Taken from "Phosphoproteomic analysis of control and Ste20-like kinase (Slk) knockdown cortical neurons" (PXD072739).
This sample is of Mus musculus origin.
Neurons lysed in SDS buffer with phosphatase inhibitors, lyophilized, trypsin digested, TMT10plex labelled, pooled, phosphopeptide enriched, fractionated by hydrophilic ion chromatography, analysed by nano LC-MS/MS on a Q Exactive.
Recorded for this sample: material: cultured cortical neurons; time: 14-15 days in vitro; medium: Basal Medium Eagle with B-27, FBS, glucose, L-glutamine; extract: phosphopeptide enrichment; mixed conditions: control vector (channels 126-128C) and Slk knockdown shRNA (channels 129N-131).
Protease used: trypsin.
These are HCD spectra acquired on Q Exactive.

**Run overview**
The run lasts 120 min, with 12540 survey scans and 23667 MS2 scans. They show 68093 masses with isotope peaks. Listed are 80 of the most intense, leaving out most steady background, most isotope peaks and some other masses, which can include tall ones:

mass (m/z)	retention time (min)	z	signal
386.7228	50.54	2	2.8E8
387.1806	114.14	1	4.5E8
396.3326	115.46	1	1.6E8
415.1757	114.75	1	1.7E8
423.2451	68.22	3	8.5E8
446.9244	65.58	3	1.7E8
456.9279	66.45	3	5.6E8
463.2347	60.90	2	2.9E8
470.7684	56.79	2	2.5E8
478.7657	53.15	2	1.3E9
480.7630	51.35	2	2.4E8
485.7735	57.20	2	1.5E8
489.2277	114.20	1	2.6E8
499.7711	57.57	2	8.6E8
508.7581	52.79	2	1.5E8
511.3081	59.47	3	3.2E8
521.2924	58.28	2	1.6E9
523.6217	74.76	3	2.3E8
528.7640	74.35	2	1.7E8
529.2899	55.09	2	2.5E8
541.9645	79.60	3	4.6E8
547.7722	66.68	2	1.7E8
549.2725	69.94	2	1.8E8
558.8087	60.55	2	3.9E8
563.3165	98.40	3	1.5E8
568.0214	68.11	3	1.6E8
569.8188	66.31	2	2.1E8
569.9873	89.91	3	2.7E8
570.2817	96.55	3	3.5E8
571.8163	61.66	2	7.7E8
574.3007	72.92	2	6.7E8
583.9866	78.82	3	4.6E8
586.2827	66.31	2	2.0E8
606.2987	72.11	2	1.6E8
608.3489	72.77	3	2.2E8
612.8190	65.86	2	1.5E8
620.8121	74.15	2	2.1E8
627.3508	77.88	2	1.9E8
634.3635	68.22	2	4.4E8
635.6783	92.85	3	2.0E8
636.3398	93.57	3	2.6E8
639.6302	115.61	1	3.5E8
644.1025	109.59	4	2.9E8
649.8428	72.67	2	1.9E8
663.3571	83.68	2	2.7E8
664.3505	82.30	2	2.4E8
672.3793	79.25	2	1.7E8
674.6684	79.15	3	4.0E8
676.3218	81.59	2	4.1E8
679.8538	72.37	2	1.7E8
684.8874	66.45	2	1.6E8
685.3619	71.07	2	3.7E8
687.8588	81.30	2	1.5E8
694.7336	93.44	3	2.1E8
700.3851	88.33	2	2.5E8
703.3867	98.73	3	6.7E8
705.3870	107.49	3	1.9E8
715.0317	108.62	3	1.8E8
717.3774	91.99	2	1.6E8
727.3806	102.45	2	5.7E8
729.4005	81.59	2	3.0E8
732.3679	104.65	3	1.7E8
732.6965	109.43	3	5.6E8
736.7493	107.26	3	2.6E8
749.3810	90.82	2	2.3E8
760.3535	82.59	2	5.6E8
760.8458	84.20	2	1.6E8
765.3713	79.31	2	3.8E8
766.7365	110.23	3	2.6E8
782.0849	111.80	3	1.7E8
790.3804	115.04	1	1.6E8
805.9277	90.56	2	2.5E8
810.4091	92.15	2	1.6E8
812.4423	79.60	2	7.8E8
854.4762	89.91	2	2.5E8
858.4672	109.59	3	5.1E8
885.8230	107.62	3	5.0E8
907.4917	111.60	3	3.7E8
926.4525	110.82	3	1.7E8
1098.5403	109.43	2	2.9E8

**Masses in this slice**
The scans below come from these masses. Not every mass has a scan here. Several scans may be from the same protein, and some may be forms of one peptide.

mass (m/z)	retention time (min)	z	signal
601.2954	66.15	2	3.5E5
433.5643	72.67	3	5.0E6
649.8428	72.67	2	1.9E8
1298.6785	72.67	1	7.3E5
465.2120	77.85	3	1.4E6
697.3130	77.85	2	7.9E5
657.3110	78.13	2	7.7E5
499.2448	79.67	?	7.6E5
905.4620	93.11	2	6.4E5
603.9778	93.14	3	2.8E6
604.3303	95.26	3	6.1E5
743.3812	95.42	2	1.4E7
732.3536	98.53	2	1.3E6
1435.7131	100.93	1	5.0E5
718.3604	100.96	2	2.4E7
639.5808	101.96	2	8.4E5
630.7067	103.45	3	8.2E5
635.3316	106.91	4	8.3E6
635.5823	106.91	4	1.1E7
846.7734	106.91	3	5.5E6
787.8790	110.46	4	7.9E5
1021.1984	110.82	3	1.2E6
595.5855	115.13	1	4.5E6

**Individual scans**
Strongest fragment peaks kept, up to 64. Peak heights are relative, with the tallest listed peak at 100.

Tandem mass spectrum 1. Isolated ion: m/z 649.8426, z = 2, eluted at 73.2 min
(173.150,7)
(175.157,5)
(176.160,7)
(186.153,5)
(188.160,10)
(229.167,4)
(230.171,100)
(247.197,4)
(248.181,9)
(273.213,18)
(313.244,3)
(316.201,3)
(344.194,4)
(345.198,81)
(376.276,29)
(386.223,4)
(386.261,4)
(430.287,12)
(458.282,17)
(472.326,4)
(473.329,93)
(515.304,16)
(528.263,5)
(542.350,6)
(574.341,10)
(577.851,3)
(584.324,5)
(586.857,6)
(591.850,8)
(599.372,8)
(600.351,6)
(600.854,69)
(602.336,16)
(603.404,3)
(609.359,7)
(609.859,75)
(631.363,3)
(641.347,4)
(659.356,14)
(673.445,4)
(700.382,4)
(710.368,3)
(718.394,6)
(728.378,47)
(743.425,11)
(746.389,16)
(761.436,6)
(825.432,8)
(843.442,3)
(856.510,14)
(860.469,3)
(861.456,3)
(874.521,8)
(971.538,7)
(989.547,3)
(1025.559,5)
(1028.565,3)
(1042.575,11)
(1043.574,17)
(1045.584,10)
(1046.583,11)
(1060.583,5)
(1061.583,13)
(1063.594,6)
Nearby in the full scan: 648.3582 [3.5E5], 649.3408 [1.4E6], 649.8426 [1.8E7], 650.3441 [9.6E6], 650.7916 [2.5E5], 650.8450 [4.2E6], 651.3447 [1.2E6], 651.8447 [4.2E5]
Sequence: [TMT6plex]-DNS[Phospho]PSLK[TMT6plex] (confidence 85%)
Assignments:
cleaved tag	230.171
b1	345.198
y1	376.276
y2-NH3	472.326
b3-H3PO4	528.263
p-H3PO4++	600.854
y4	673.445
b6-H3PO4	825.432
y6-H3PO4	856.510

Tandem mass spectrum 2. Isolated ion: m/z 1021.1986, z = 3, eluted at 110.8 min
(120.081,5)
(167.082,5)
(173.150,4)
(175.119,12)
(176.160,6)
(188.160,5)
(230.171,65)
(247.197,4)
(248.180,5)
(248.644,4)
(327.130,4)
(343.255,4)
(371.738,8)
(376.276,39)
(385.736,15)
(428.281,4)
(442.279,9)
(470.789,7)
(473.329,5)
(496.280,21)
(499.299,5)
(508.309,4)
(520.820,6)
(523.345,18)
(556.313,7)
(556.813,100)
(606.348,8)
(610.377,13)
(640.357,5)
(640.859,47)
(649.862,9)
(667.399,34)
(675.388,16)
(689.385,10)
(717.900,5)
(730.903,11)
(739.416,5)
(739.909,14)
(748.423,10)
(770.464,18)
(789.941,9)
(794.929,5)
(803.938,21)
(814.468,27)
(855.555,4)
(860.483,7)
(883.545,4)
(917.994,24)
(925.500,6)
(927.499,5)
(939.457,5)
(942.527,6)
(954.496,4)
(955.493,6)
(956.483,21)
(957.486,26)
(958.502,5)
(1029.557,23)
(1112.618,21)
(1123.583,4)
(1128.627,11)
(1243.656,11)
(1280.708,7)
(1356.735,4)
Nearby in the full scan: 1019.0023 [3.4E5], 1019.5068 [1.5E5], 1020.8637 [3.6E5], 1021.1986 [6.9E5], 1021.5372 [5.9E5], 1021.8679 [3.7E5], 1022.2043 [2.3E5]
Sequence: none found

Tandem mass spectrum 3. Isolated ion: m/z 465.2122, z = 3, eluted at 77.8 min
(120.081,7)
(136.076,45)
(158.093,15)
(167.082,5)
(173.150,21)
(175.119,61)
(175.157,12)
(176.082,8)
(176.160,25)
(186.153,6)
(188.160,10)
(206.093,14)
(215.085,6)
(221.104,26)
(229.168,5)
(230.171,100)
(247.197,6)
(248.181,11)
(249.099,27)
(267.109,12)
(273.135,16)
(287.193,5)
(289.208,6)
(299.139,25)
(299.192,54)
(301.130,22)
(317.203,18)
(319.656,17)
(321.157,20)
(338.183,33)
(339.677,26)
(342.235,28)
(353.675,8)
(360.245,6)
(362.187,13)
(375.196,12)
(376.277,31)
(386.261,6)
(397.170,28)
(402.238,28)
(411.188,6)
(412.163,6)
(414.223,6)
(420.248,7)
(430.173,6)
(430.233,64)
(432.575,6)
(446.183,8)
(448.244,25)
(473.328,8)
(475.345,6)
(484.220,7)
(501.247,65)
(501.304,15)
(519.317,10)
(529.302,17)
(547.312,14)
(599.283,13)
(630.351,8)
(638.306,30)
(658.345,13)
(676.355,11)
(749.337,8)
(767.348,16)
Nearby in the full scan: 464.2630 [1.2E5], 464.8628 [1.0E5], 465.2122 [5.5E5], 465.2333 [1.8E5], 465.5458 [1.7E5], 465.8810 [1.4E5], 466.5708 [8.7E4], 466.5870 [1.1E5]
Sequence: [TMT6plex]-S[Phospho]MVEHYYR (confidence 99%)
Assignments:
immonium Y	136.076
y1-NH3	158.093
y1	175.119
cleaved tag	230.171
y4++	319.656
y2-NH3	321.157
y2	338.183
b1	397.170
internal EHY-H2O	412.163
internal EHY	430.173
b2-H3PO4	430.233
y3-NH3	484.220
y3	501.247
b3-H3PO4	529.302
a3	599.283
y4	638.306
b4-H3PO4	658.345
y5-H2O	749.337
y5	767.348

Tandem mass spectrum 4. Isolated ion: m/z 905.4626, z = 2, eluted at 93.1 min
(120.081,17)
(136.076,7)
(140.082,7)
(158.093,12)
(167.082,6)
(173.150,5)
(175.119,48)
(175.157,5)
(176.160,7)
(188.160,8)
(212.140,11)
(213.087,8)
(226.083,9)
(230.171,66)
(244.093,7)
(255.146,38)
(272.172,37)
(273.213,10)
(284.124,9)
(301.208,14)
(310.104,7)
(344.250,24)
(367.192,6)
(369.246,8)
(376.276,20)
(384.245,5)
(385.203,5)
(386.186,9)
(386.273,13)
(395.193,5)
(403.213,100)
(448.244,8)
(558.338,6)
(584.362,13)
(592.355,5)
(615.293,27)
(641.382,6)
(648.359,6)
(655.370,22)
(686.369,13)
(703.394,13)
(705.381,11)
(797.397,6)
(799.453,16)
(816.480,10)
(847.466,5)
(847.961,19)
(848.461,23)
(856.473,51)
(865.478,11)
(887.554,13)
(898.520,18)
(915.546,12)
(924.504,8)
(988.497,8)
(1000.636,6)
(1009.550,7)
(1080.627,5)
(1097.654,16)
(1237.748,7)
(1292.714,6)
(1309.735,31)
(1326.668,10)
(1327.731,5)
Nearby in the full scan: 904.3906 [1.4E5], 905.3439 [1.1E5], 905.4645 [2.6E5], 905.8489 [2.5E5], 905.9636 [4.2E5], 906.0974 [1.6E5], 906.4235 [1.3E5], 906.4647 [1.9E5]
Sequence: [TMT6plex]-RSTELVLS[Phospho]PDMPR (confidence 99%)
Assignments:
y1-NH3	158.093
y1	175.119
internal PD	213.087
cleaved tag	230.171
y2-NH3	255.146
y2	272.172
y3-H2O	385.203
y3-NH3	386.186
b1	386.273
y3	403.213
y5	615.293
b10-H3PO4++	655.370
b4-NH3	686.369
b4	703.394
y7-H3PO4	797.397
b5-NH3	799.453
b5	816.480
p-H3PO4++	856.473
a6	887.554
b6-NH3	898.520
b6	915.546
y9-H3PO4	1009.550
b8-H3PO4	1097.654
b10-H3PO4	1309.735
y12-H3PO4	1326.668

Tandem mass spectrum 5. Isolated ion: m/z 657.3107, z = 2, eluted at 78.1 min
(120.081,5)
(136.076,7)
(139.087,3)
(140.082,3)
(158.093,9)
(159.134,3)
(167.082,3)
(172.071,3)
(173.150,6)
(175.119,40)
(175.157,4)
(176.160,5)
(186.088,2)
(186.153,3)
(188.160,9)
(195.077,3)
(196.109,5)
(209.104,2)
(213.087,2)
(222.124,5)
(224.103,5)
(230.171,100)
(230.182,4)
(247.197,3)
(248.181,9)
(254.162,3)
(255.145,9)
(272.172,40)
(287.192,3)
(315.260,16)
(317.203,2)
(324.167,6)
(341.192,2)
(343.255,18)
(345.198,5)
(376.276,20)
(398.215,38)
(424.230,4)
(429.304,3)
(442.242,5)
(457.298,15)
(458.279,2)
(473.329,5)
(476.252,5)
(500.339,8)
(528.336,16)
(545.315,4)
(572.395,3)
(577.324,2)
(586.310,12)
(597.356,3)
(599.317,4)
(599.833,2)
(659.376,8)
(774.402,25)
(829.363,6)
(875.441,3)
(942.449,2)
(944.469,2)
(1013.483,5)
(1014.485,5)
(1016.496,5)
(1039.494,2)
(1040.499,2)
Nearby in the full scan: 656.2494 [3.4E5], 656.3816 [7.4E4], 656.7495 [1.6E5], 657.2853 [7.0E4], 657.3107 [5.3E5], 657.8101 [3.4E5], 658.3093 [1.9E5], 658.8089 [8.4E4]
Sequence: [TMT6plex]-INAMDTS[Phospho]PR (confidence 99%)
Assignments:
y1-NH3	158.093
y1	175.119
cleaved tag	230.171
y2-H2O	254.162
y2-NH3	255.145
y2	272.172
a1	315.260
y3-H3PO4	341.192
b1	343.255
a2	429.304
y4-H3PO4	442.242
b2	457.298
a3	500.339
b3	528.336
b4	659.376
b5	774.402
b7-H3PO4	944.469

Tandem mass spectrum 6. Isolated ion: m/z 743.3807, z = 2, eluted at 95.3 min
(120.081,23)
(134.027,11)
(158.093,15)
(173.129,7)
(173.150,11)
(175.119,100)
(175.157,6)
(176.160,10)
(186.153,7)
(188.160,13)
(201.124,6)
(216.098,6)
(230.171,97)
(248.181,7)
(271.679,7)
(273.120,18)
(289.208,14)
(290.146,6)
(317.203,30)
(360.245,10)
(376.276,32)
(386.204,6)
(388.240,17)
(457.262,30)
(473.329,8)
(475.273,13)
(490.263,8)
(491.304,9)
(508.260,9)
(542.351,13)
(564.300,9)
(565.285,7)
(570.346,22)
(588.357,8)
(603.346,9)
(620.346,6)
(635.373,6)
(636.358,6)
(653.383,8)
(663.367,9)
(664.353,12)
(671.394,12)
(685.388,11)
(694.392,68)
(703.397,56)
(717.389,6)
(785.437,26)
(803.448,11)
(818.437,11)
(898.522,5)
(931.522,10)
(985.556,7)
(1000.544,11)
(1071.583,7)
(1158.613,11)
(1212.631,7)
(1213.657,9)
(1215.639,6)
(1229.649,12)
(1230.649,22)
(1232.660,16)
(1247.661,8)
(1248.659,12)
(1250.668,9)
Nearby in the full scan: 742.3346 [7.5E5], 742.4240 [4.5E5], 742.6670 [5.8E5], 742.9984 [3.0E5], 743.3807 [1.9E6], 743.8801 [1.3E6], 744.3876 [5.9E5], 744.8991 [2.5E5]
Sequence: [TMT6plex]-SAS[Phospho]ITNLSLDR (confidence 95%); alternatively [TMT6plex]-SASIT[Phospho]NLSLDR (confidence 5%)
Assignments, assuming the first:
y1-NH3	158.093
internal LS-CO	173.129
y1	175.119
internal LS	201.124
internal TN	216.098
cleaved tag	230.171
y2-NH3	273.120
a1	289.208
y2	290.146
b1	317.203
a2	360.245
y3-NH3	386.204
b2	388.240
b3-H3PO4	457.262
y4	490.263
b4-H3PO4	570.346
y5	603.346
b5-H3PO4	671.394
p-H3PO4++	694.392
y6	717.389
b6-H3PO4	785.437
y7	818.437
b7-H3PO4	898.522
y8	931.522
b8-H3PO4	985.556
y9-H3PO4	1000.544
y10-H3PO4	1071.583
b10-H3PO4	1213.657

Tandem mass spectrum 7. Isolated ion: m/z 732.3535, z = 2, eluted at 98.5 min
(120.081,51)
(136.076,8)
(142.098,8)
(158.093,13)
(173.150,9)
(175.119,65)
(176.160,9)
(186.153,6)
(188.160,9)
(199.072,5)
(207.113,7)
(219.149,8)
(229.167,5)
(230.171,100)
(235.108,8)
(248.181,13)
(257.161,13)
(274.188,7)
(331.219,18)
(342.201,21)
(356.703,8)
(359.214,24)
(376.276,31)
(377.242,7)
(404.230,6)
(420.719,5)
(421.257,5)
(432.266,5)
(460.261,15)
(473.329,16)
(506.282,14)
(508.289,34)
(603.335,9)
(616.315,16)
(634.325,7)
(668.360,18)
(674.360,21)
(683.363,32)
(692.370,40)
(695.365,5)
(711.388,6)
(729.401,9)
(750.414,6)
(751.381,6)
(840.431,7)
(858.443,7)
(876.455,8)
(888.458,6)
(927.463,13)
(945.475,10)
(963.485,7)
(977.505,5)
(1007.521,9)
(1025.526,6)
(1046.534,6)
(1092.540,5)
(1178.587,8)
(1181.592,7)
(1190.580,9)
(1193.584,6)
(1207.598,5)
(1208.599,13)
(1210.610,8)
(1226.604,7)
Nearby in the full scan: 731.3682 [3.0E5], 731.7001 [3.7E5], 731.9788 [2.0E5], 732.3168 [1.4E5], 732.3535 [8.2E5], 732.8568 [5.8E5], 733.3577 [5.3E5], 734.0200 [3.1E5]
Sequence: [TMT6plex]-ETSS[Phospho]LESFVR (confidence 55%); alternatively [TMT6plex]-ETS[Phospho]SLESFVR (confidence 40%)
Assignments, assuming the first:
immonium F	120.081
y1-NH3	158.093
y1	175.119
cleaved tag	230.171
y2-NH3	257.161
y2	274.188
a1	331.219
b1	359.214
y3-NH3	404.230
y3	421.257
a2	432.266
b2	460.261
y4	508.289
b4-H3PO4	616.315
p-H3PO4++	683.363
b5-H3PO4	729.401
y6	750.414
b6-H3PO4	858.443
b7-H3PO4	945.475
y9-H3PO4	1007.521
b8-H3PO4	1092.540

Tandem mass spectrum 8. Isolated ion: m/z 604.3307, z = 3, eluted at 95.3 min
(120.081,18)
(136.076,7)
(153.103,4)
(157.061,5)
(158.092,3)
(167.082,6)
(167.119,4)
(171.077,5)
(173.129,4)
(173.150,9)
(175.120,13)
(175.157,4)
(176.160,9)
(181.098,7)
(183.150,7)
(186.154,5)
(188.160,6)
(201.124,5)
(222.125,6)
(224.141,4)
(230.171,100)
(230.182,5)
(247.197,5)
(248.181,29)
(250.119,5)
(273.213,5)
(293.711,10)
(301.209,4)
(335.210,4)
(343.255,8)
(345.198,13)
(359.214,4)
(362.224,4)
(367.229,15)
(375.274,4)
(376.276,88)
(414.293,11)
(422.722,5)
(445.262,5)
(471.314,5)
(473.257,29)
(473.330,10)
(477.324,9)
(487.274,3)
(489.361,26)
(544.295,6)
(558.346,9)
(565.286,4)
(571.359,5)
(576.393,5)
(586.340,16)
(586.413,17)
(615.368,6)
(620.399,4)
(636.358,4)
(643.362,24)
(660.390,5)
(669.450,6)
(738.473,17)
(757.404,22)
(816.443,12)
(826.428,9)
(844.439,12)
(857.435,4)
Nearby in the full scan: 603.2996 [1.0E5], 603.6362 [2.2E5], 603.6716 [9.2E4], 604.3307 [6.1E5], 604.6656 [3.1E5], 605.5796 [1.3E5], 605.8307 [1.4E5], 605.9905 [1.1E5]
Sequence: [TMT6plex]-DQLGNSIST[Phospho]PLK[TMT6plex] (confidence 85%); alternatively [TMT6plex]-DQLGNSIS[Phospho]TPLK[TMT6plex] (confidence 15%)
Assignments, assuming the first:
cleaved tag	230.171
y3++	293.711
b1	345.198
y1	376.276
a2	445.262
b2	473.257
y2	489.361
a3	558.346
b3	586.340
y3	586.413
a4	615.368
b4	643.362
y4-H3PO4	669.450
b5	757.404
a6	816.443
b6-H2O	826.428
b6	844.439

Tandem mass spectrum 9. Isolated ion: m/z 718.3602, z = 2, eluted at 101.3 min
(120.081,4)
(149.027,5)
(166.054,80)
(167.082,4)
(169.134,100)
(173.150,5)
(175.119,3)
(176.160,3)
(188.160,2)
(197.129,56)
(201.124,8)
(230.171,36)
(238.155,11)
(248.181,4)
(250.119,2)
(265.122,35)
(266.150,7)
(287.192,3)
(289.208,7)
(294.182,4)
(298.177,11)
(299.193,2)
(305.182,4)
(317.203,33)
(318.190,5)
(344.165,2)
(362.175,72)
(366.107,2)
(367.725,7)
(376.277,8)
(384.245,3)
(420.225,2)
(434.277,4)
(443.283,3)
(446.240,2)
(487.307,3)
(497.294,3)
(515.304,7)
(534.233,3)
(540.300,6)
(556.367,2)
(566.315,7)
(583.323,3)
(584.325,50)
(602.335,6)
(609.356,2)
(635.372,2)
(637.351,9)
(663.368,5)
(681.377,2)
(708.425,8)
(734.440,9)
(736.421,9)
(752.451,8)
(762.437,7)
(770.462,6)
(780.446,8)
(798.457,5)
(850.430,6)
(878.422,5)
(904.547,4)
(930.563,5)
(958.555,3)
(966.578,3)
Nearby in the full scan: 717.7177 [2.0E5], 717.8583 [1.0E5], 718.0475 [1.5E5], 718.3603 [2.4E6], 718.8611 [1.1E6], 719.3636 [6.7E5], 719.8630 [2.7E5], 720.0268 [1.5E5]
Sequence: [TMT6plex]-SPTS[Phospho]PVPVPVM[Oxidation] (confidence 99%)
Assignments:
y1	166.054
internal PV-CO	169.134
internal PV	197.129
y2-CH4SO	201.124
cleaved tag	230.171
y2	265.122
a1	289.208
internal PVP	294.182
y3-CH4SO	298.177
b1	317.203
y3-H2O	344.165
y3	362.175
internal PTS[Phospho]	366.107
a3	487.307
b3-H2O	497.294
b3	515.304
b4-H3PO4	584.325
b5-H3PO4	681.377
b6-H3PO4	780.446
a6	850.430
b6	878.422

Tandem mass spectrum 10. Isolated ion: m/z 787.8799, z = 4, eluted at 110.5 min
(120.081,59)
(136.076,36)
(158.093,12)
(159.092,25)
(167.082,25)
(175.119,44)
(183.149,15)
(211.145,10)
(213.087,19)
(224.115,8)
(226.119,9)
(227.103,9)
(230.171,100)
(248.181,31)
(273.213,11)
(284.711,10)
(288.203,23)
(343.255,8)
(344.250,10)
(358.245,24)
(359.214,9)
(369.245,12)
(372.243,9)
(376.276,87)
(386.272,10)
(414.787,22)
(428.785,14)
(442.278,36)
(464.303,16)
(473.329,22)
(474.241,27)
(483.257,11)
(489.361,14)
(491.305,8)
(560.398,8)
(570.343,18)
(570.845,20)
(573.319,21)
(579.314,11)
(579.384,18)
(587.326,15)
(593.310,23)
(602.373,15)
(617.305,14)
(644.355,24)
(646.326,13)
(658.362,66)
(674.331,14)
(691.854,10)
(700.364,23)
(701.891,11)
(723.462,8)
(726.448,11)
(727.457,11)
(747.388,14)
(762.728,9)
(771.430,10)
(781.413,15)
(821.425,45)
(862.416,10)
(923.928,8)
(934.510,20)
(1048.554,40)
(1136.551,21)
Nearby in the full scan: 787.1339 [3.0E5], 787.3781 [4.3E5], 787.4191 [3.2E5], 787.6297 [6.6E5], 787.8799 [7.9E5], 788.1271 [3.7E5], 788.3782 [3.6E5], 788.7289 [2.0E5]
Sequence: [TMT6plex]-EDLAYLNHIMVSMS[Phospho]PPEEHAMPIGR picked at isotope +2 (confidence 70%); alternatively [TMT6plex]-EDLAYLNHIMVS[Phospho]MSPPEEHAMPIGR picked at isotope +2 (confidence 25%)
Assignments, assuming the first:
immonium Y	136.076
y1-NH3	158.093
y1	175.119
cleaved tag	230.171
b1	359.214
y4	442.278
b2	474.241
y5	573.319
b3	587.326
b8++	593.310
y11++	617.305
y6	644.355
b4	658.362
y7	781.413
b5	821.425
b6	934.510
b7	1048.554
y10	1136.551

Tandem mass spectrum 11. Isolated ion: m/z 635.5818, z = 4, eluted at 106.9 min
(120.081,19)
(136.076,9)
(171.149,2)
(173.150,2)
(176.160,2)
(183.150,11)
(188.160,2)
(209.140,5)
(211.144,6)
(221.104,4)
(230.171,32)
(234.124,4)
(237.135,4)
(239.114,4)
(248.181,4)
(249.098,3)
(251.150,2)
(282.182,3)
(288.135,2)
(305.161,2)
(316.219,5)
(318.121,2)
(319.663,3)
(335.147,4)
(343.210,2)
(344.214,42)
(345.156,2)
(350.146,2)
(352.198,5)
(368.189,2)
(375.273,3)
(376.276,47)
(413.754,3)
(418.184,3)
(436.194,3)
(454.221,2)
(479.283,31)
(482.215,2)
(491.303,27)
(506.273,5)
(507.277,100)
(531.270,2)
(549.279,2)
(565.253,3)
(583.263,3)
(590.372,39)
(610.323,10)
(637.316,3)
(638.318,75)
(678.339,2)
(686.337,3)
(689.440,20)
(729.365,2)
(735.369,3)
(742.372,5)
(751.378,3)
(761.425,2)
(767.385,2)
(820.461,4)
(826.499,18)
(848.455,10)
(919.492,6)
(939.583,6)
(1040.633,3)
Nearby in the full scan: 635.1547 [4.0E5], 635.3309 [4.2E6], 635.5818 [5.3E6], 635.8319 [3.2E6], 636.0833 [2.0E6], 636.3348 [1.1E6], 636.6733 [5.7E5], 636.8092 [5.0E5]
Sequence: [TMT6plex]-NYMPLAFS[Phospho]QHTIHVVDK[TMT6plex] picked at isotope +1 (confidence 98%)
Assignments:
immonium F	120.081
immonium Y	136.076
internal PL-CO	183.150
internal HV-CO	209.140
internal PL	211.144
internal HT-H2O	221.104
cleaved tag	230.171
internal HV	237.135
internal HT	239.114
internal IH	251.150
internal PLA	282.182
a1	316.219
b1	344.214
internal HTI	352.198
y1	376.276
y5++	413.754
a2	479.283
y2	491.303
b2	507.277
y3	590.372
a3	610.323
b3	638.318
y4	689.440
b4	735.369
b11-H3PO4++	751.378
y11-H3PO4++	761.425
a5	820.461
y5	826.499
b5	848.455
b6	919.492
y6	939.583
y7	1040.633

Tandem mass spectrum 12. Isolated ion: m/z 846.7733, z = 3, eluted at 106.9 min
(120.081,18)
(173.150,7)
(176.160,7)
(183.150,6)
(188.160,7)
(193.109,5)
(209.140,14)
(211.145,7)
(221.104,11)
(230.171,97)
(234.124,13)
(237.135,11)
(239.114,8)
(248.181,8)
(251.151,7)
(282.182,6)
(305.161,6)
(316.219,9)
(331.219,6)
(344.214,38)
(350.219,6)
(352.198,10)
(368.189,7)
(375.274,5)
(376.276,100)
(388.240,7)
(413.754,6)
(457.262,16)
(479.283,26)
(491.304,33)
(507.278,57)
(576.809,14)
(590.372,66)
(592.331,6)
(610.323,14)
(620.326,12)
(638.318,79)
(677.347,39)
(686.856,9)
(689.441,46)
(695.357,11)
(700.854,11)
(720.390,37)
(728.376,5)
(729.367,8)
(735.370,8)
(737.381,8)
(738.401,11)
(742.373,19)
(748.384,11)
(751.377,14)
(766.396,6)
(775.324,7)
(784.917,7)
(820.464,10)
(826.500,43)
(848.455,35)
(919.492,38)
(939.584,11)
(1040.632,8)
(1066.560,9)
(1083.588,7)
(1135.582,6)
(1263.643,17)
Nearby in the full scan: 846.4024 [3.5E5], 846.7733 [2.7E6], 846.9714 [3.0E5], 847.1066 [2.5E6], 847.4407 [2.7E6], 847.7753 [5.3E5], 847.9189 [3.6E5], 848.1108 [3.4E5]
Sequence: [TMT6plex]-NYMPLAFS[Phospho]QHTIHVVDK[TMT6plex] (confidence 98%)
Assignments:
immonium F	120.081
internal PL-CO	183.150
internal HV-CO	209.140
internal PL	211.145
internal HT-H2O	221.104
cleaved tag	230.171
internal HV	237.135
internal HT	239.114
internal IH	251.151
internal PLA	282.182
a1	316.219
b1	344.214
internal IHV	350.219
internal HTI	352.198
y1	376.276
y5++	413.754
a2	479.283
y2	491.304
b2	507.278
y3	590.372
a3	610.323
b3	638.318
y4	689.441
b10-H3PO4++	700.854
b4	735.370
b11-H3PO4++	751.377
a5	820.464
y5	826.500
b5	848.455
b6	919.492
y6	939.584
y7	1040.632
b7	1066.560
b8-H3PO4	1135.582
b9-H3PO4	1263.643

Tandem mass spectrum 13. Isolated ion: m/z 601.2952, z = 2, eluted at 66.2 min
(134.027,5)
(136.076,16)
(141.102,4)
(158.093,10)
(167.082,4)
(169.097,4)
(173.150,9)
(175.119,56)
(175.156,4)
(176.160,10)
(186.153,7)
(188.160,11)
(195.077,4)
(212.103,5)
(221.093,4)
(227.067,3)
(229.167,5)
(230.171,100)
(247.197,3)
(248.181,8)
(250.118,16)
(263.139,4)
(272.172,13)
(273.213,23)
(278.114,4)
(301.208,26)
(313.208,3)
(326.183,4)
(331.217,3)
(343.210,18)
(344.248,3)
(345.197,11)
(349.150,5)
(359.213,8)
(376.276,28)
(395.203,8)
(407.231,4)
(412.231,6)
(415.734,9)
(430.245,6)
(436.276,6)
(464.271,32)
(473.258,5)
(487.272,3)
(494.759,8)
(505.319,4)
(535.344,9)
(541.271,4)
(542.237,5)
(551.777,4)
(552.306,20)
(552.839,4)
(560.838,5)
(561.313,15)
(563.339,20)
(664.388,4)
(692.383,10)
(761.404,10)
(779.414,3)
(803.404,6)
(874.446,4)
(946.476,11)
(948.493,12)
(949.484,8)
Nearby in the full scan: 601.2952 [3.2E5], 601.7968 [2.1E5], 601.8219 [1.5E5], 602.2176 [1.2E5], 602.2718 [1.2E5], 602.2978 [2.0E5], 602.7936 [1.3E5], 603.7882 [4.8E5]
Sequence: [TMT6plex]-AYVES[Phospho]PAR (confidence 85%)
Assignments:
immonium Y	136.076
internal PA-CO	141.102
y1-NH3	158.093
internal PA	169.097
y1	175.119
cleaved tag	230.171
internal YV	263.139
a1	273.213
b1	301.208
y3-NH3	326.183
y3	343.210
y4-H3PO4	412.231
a2	436.276
b2	464.271
a3	535.344
y5-H3PO4	541.271
p-H3PO4++	552.306
b3	563.339
a4	664.388
b4	692.383
b5-H3PO4	761.404
y7-H3PO4	803.404

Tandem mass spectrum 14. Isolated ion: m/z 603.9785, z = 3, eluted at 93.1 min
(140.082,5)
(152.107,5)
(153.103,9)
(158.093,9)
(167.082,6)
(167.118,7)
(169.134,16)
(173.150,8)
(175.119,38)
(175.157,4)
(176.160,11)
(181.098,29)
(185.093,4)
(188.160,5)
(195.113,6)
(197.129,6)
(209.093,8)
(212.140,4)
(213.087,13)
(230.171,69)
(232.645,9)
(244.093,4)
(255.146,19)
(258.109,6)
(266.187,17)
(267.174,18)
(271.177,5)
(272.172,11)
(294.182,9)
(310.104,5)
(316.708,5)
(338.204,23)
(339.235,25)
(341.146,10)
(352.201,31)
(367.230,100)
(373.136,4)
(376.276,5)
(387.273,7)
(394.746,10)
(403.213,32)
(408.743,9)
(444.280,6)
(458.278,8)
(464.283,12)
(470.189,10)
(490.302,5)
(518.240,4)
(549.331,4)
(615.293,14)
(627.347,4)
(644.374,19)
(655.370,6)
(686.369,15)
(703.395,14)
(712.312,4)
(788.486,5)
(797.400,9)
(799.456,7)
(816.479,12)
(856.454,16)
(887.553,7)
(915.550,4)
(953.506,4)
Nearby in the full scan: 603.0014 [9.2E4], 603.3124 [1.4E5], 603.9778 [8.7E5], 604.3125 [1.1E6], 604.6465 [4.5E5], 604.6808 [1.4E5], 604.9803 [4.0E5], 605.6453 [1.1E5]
Same neutral mass as scan 4, at another charge and at about the same time. Recurring here: that scan's b4, b5, b6, y1, y2, y3 and y5.
Sequence: [TMT6plex]-RSTELVLS[Phospho]PDMPR (confidence 99%)
Assignments:
y1-NH3	158.093
y1	175.119
cleaved tag	230.171
y2-NH3	255.146
y2	272.172
b4++	352.201
y3	403.213
b5++	408.743
b6++	458.278
y4	518.240
b8-H3PO4++	549.331
y5	615.293
b10-H3PO4++	655.370
b4-NH3	686.369
b4	703.395
a5	788.486
y7-H3PO4	797.400
b5-NH3	799.456
b5	816.479
a6	887.553
b6	915.550

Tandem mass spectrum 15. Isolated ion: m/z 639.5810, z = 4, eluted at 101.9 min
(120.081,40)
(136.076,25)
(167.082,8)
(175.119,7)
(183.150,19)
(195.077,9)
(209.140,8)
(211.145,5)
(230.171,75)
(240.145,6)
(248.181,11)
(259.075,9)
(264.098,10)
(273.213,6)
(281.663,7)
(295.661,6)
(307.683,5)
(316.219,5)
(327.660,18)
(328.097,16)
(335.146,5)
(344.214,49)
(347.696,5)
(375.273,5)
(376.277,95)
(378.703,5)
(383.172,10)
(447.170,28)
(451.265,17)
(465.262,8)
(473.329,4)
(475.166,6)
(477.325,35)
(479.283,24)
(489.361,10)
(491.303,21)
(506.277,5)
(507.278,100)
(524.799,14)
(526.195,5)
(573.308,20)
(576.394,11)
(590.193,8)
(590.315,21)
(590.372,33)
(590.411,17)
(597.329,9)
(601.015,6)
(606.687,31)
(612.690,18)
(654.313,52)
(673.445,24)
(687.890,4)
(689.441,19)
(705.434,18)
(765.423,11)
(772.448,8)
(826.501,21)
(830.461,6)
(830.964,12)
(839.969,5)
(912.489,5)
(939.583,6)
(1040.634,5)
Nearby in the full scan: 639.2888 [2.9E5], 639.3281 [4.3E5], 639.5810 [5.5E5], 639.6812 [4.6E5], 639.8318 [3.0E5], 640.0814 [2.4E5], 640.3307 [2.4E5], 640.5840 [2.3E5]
Sequence: [TMT6plex]-NYM[Oxidation]PLAFS[Phospho]QHTIHVVDK[TMT6plex] picked at isotope +1 (confidence 95%)
Assignments:
immonium F	120.081
immonium Y	136.076
internal PL-CO	183.150
internal PL	211.145
cleaved tag	230.171
a1	316.219
b1	344.214
y1	376.277
internal TIHV	451.265
a2	479.283
y2	491.303
b2	507.278
b3-CH4SO	590.315
y3	590.372
b3	654.313
y10-H3PO4++	687.890
y4	689.441
y5	826.501
y6	939.583
y7	1040.634

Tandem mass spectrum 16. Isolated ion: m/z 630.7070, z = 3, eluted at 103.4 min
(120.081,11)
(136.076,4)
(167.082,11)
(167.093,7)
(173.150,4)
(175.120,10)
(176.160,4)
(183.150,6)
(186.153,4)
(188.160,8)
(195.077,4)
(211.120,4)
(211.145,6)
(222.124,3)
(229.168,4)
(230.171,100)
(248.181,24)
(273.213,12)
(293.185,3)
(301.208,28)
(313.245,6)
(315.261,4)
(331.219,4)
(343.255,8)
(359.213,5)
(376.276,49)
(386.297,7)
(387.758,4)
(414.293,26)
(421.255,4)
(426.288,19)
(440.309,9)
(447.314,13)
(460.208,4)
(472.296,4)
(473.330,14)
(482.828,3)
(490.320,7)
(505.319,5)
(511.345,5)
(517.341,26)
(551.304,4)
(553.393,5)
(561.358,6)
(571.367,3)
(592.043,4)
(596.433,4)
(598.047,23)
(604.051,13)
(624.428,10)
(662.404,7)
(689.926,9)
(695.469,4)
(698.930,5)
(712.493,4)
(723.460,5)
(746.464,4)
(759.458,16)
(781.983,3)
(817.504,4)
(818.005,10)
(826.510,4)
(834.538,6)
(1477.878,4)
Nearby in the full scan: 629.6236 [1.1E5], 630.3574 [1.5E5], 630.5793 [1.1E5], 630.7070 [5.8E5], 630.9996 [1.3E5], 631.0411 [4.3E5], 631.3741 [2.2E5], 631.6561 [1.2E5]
Sequence: [TMT6plex]-ALPLARLS[Phospho]PTNAK[TMT6plex] (confidence 99%)
Assignments:
internal LP-CO	183.150
internal LP	211.145
cleaved tag	230.171
a1	273.213
b1	301.208
y1	376.276
a2	386.297
b2	414.293
b6++	426.288
y2	447.314
b7++	482.828
b3	511.345
b8-H3PO4++	517.341
y3	561.358
a4	596.433
p-H3PO4+++	598.047
b4	624.428
y4	662.404
y11-H3PO4++	689.926
b5	695.469
y12-H3PO4++	746.464
y5	759.458
b6-NH3	834.538

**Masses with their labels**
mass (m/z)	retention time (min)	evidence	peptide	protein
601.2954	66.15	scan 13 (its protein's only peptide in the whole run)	[TMT6plex]-AYVES[Phospho]PAR	Rundc1 (rests on one peptide)
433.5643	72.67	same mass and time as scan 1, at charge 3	[TMT6plex]-DNS[Phospho]PSLK[TMT6plex]	Pms2 (or a close relative)
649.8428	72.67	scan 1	[TMT6plex]-DNS[Phospho]PSLK[TMT6plex]	Pms2 (or a close relative)
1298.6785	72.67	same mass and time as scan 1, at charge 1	[TMT6plex]-DNS[Phospho]PSLK[TMT6plex]	Pms2 (or a close relative)
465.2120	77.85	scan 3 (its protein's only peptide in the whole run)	[TMT6plex]-S[Phospho]MVEHYYR	Rab33a (rests on one peptide)
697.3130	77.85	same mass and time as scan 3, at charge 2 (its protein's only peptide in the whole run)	[TMT6plex]-S[Phospho]MVEHYYR	Rab33a (rests on one peptide)
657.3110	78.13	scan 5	[TMT6plex]-INAMDTS[Phospho]PR	Pikfyve
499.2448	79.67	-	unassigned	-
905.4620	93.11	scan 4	[TMT6plex]-RSTELVLS[Phospho]PDMPR	Rb1cc1
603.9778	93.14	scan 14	[TMT6plex]-RSTELVLS[Phospho]PDMPR	Rb1cc1
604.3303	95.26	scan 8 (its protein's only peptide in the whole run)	[TMT6plex]-DQLGNSIST[Phospho]PLK[TMT6plex] (site uncertain)	Senp6 (rests on one peptide)
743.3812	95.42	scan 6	[TMT6plex]-SAS[Phospho]ITNLSLDR (site uncertain)	Pikfyve
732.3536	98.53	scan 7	[TMT6plex]-ETSS[Phospho]LESFVR (site uncertain)	Hectd1
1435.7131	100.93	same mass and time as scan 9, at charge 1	[TMT6plex]-SPTS[Phospho]PVPVPVM[Oxidation]	Prkcg
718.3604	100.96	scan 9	[TMT6plex]-SPTS[Phospho]PVPVPVM[Oxidation]	Prkcg
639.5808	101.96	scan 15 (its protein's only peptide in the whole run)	[TMT6plex]-NYM[Oxidation]PLAFS[Phospho]QHTIHVVDK[TMT6plex] picked at isotope +1	Dctn4 (rests on one peptide)
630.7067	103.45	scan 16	[TMT6plex]-ALPLARLS[Phospho]PTNAK[TMT6plex]	Pms2
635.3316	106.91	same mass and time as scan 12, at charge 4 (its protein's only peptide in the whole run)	[TMT6plex]-NYMPLAFS[Phospho]QHTIHVVDK[TMT6plex]	Dctn4 (rests on one peptide)
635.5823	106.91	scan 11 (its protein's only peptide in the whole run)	[TMT6plex]-NYMPLAFS[Phospho]QHTIHVVDK[TMT6plex] picked at isotope +1	Dctn4 (rests on one peptide)
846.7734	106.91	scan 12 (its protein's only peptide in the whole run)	[TMT6plex]-NYMPLAFS[Phospho]QHTIHVVDK[TMT6plex]	Dctn4 (rests on one peptide)
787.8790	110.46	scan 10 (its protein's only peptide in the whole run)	[TMT6plex]-EDLAYLNHIMVSMS[Phospho]PPEEHAMPIGR picked at isotope +2 (site uncertain)	Etv6 (rests on one peptide)
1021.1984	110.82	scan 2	unassigned	-
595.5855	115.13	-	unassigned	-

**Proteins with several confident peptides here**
- Scans 1 and 16: 2 peptides of Mismatch repair endonuclease PMS2 (Pms2, P54279). These scans cover residues 401-407 and 562-574 of its 859 residues. 1 of the peptides could also come from a close relative.
- Scans 5 and 6: 2 peptides of 1-phosphatidylinositol 3-phosphate 5-kinase (Pikfyve, Q9Z1T6). These scans cover residues 305-315 and 1537-1545 of its 2097 residues.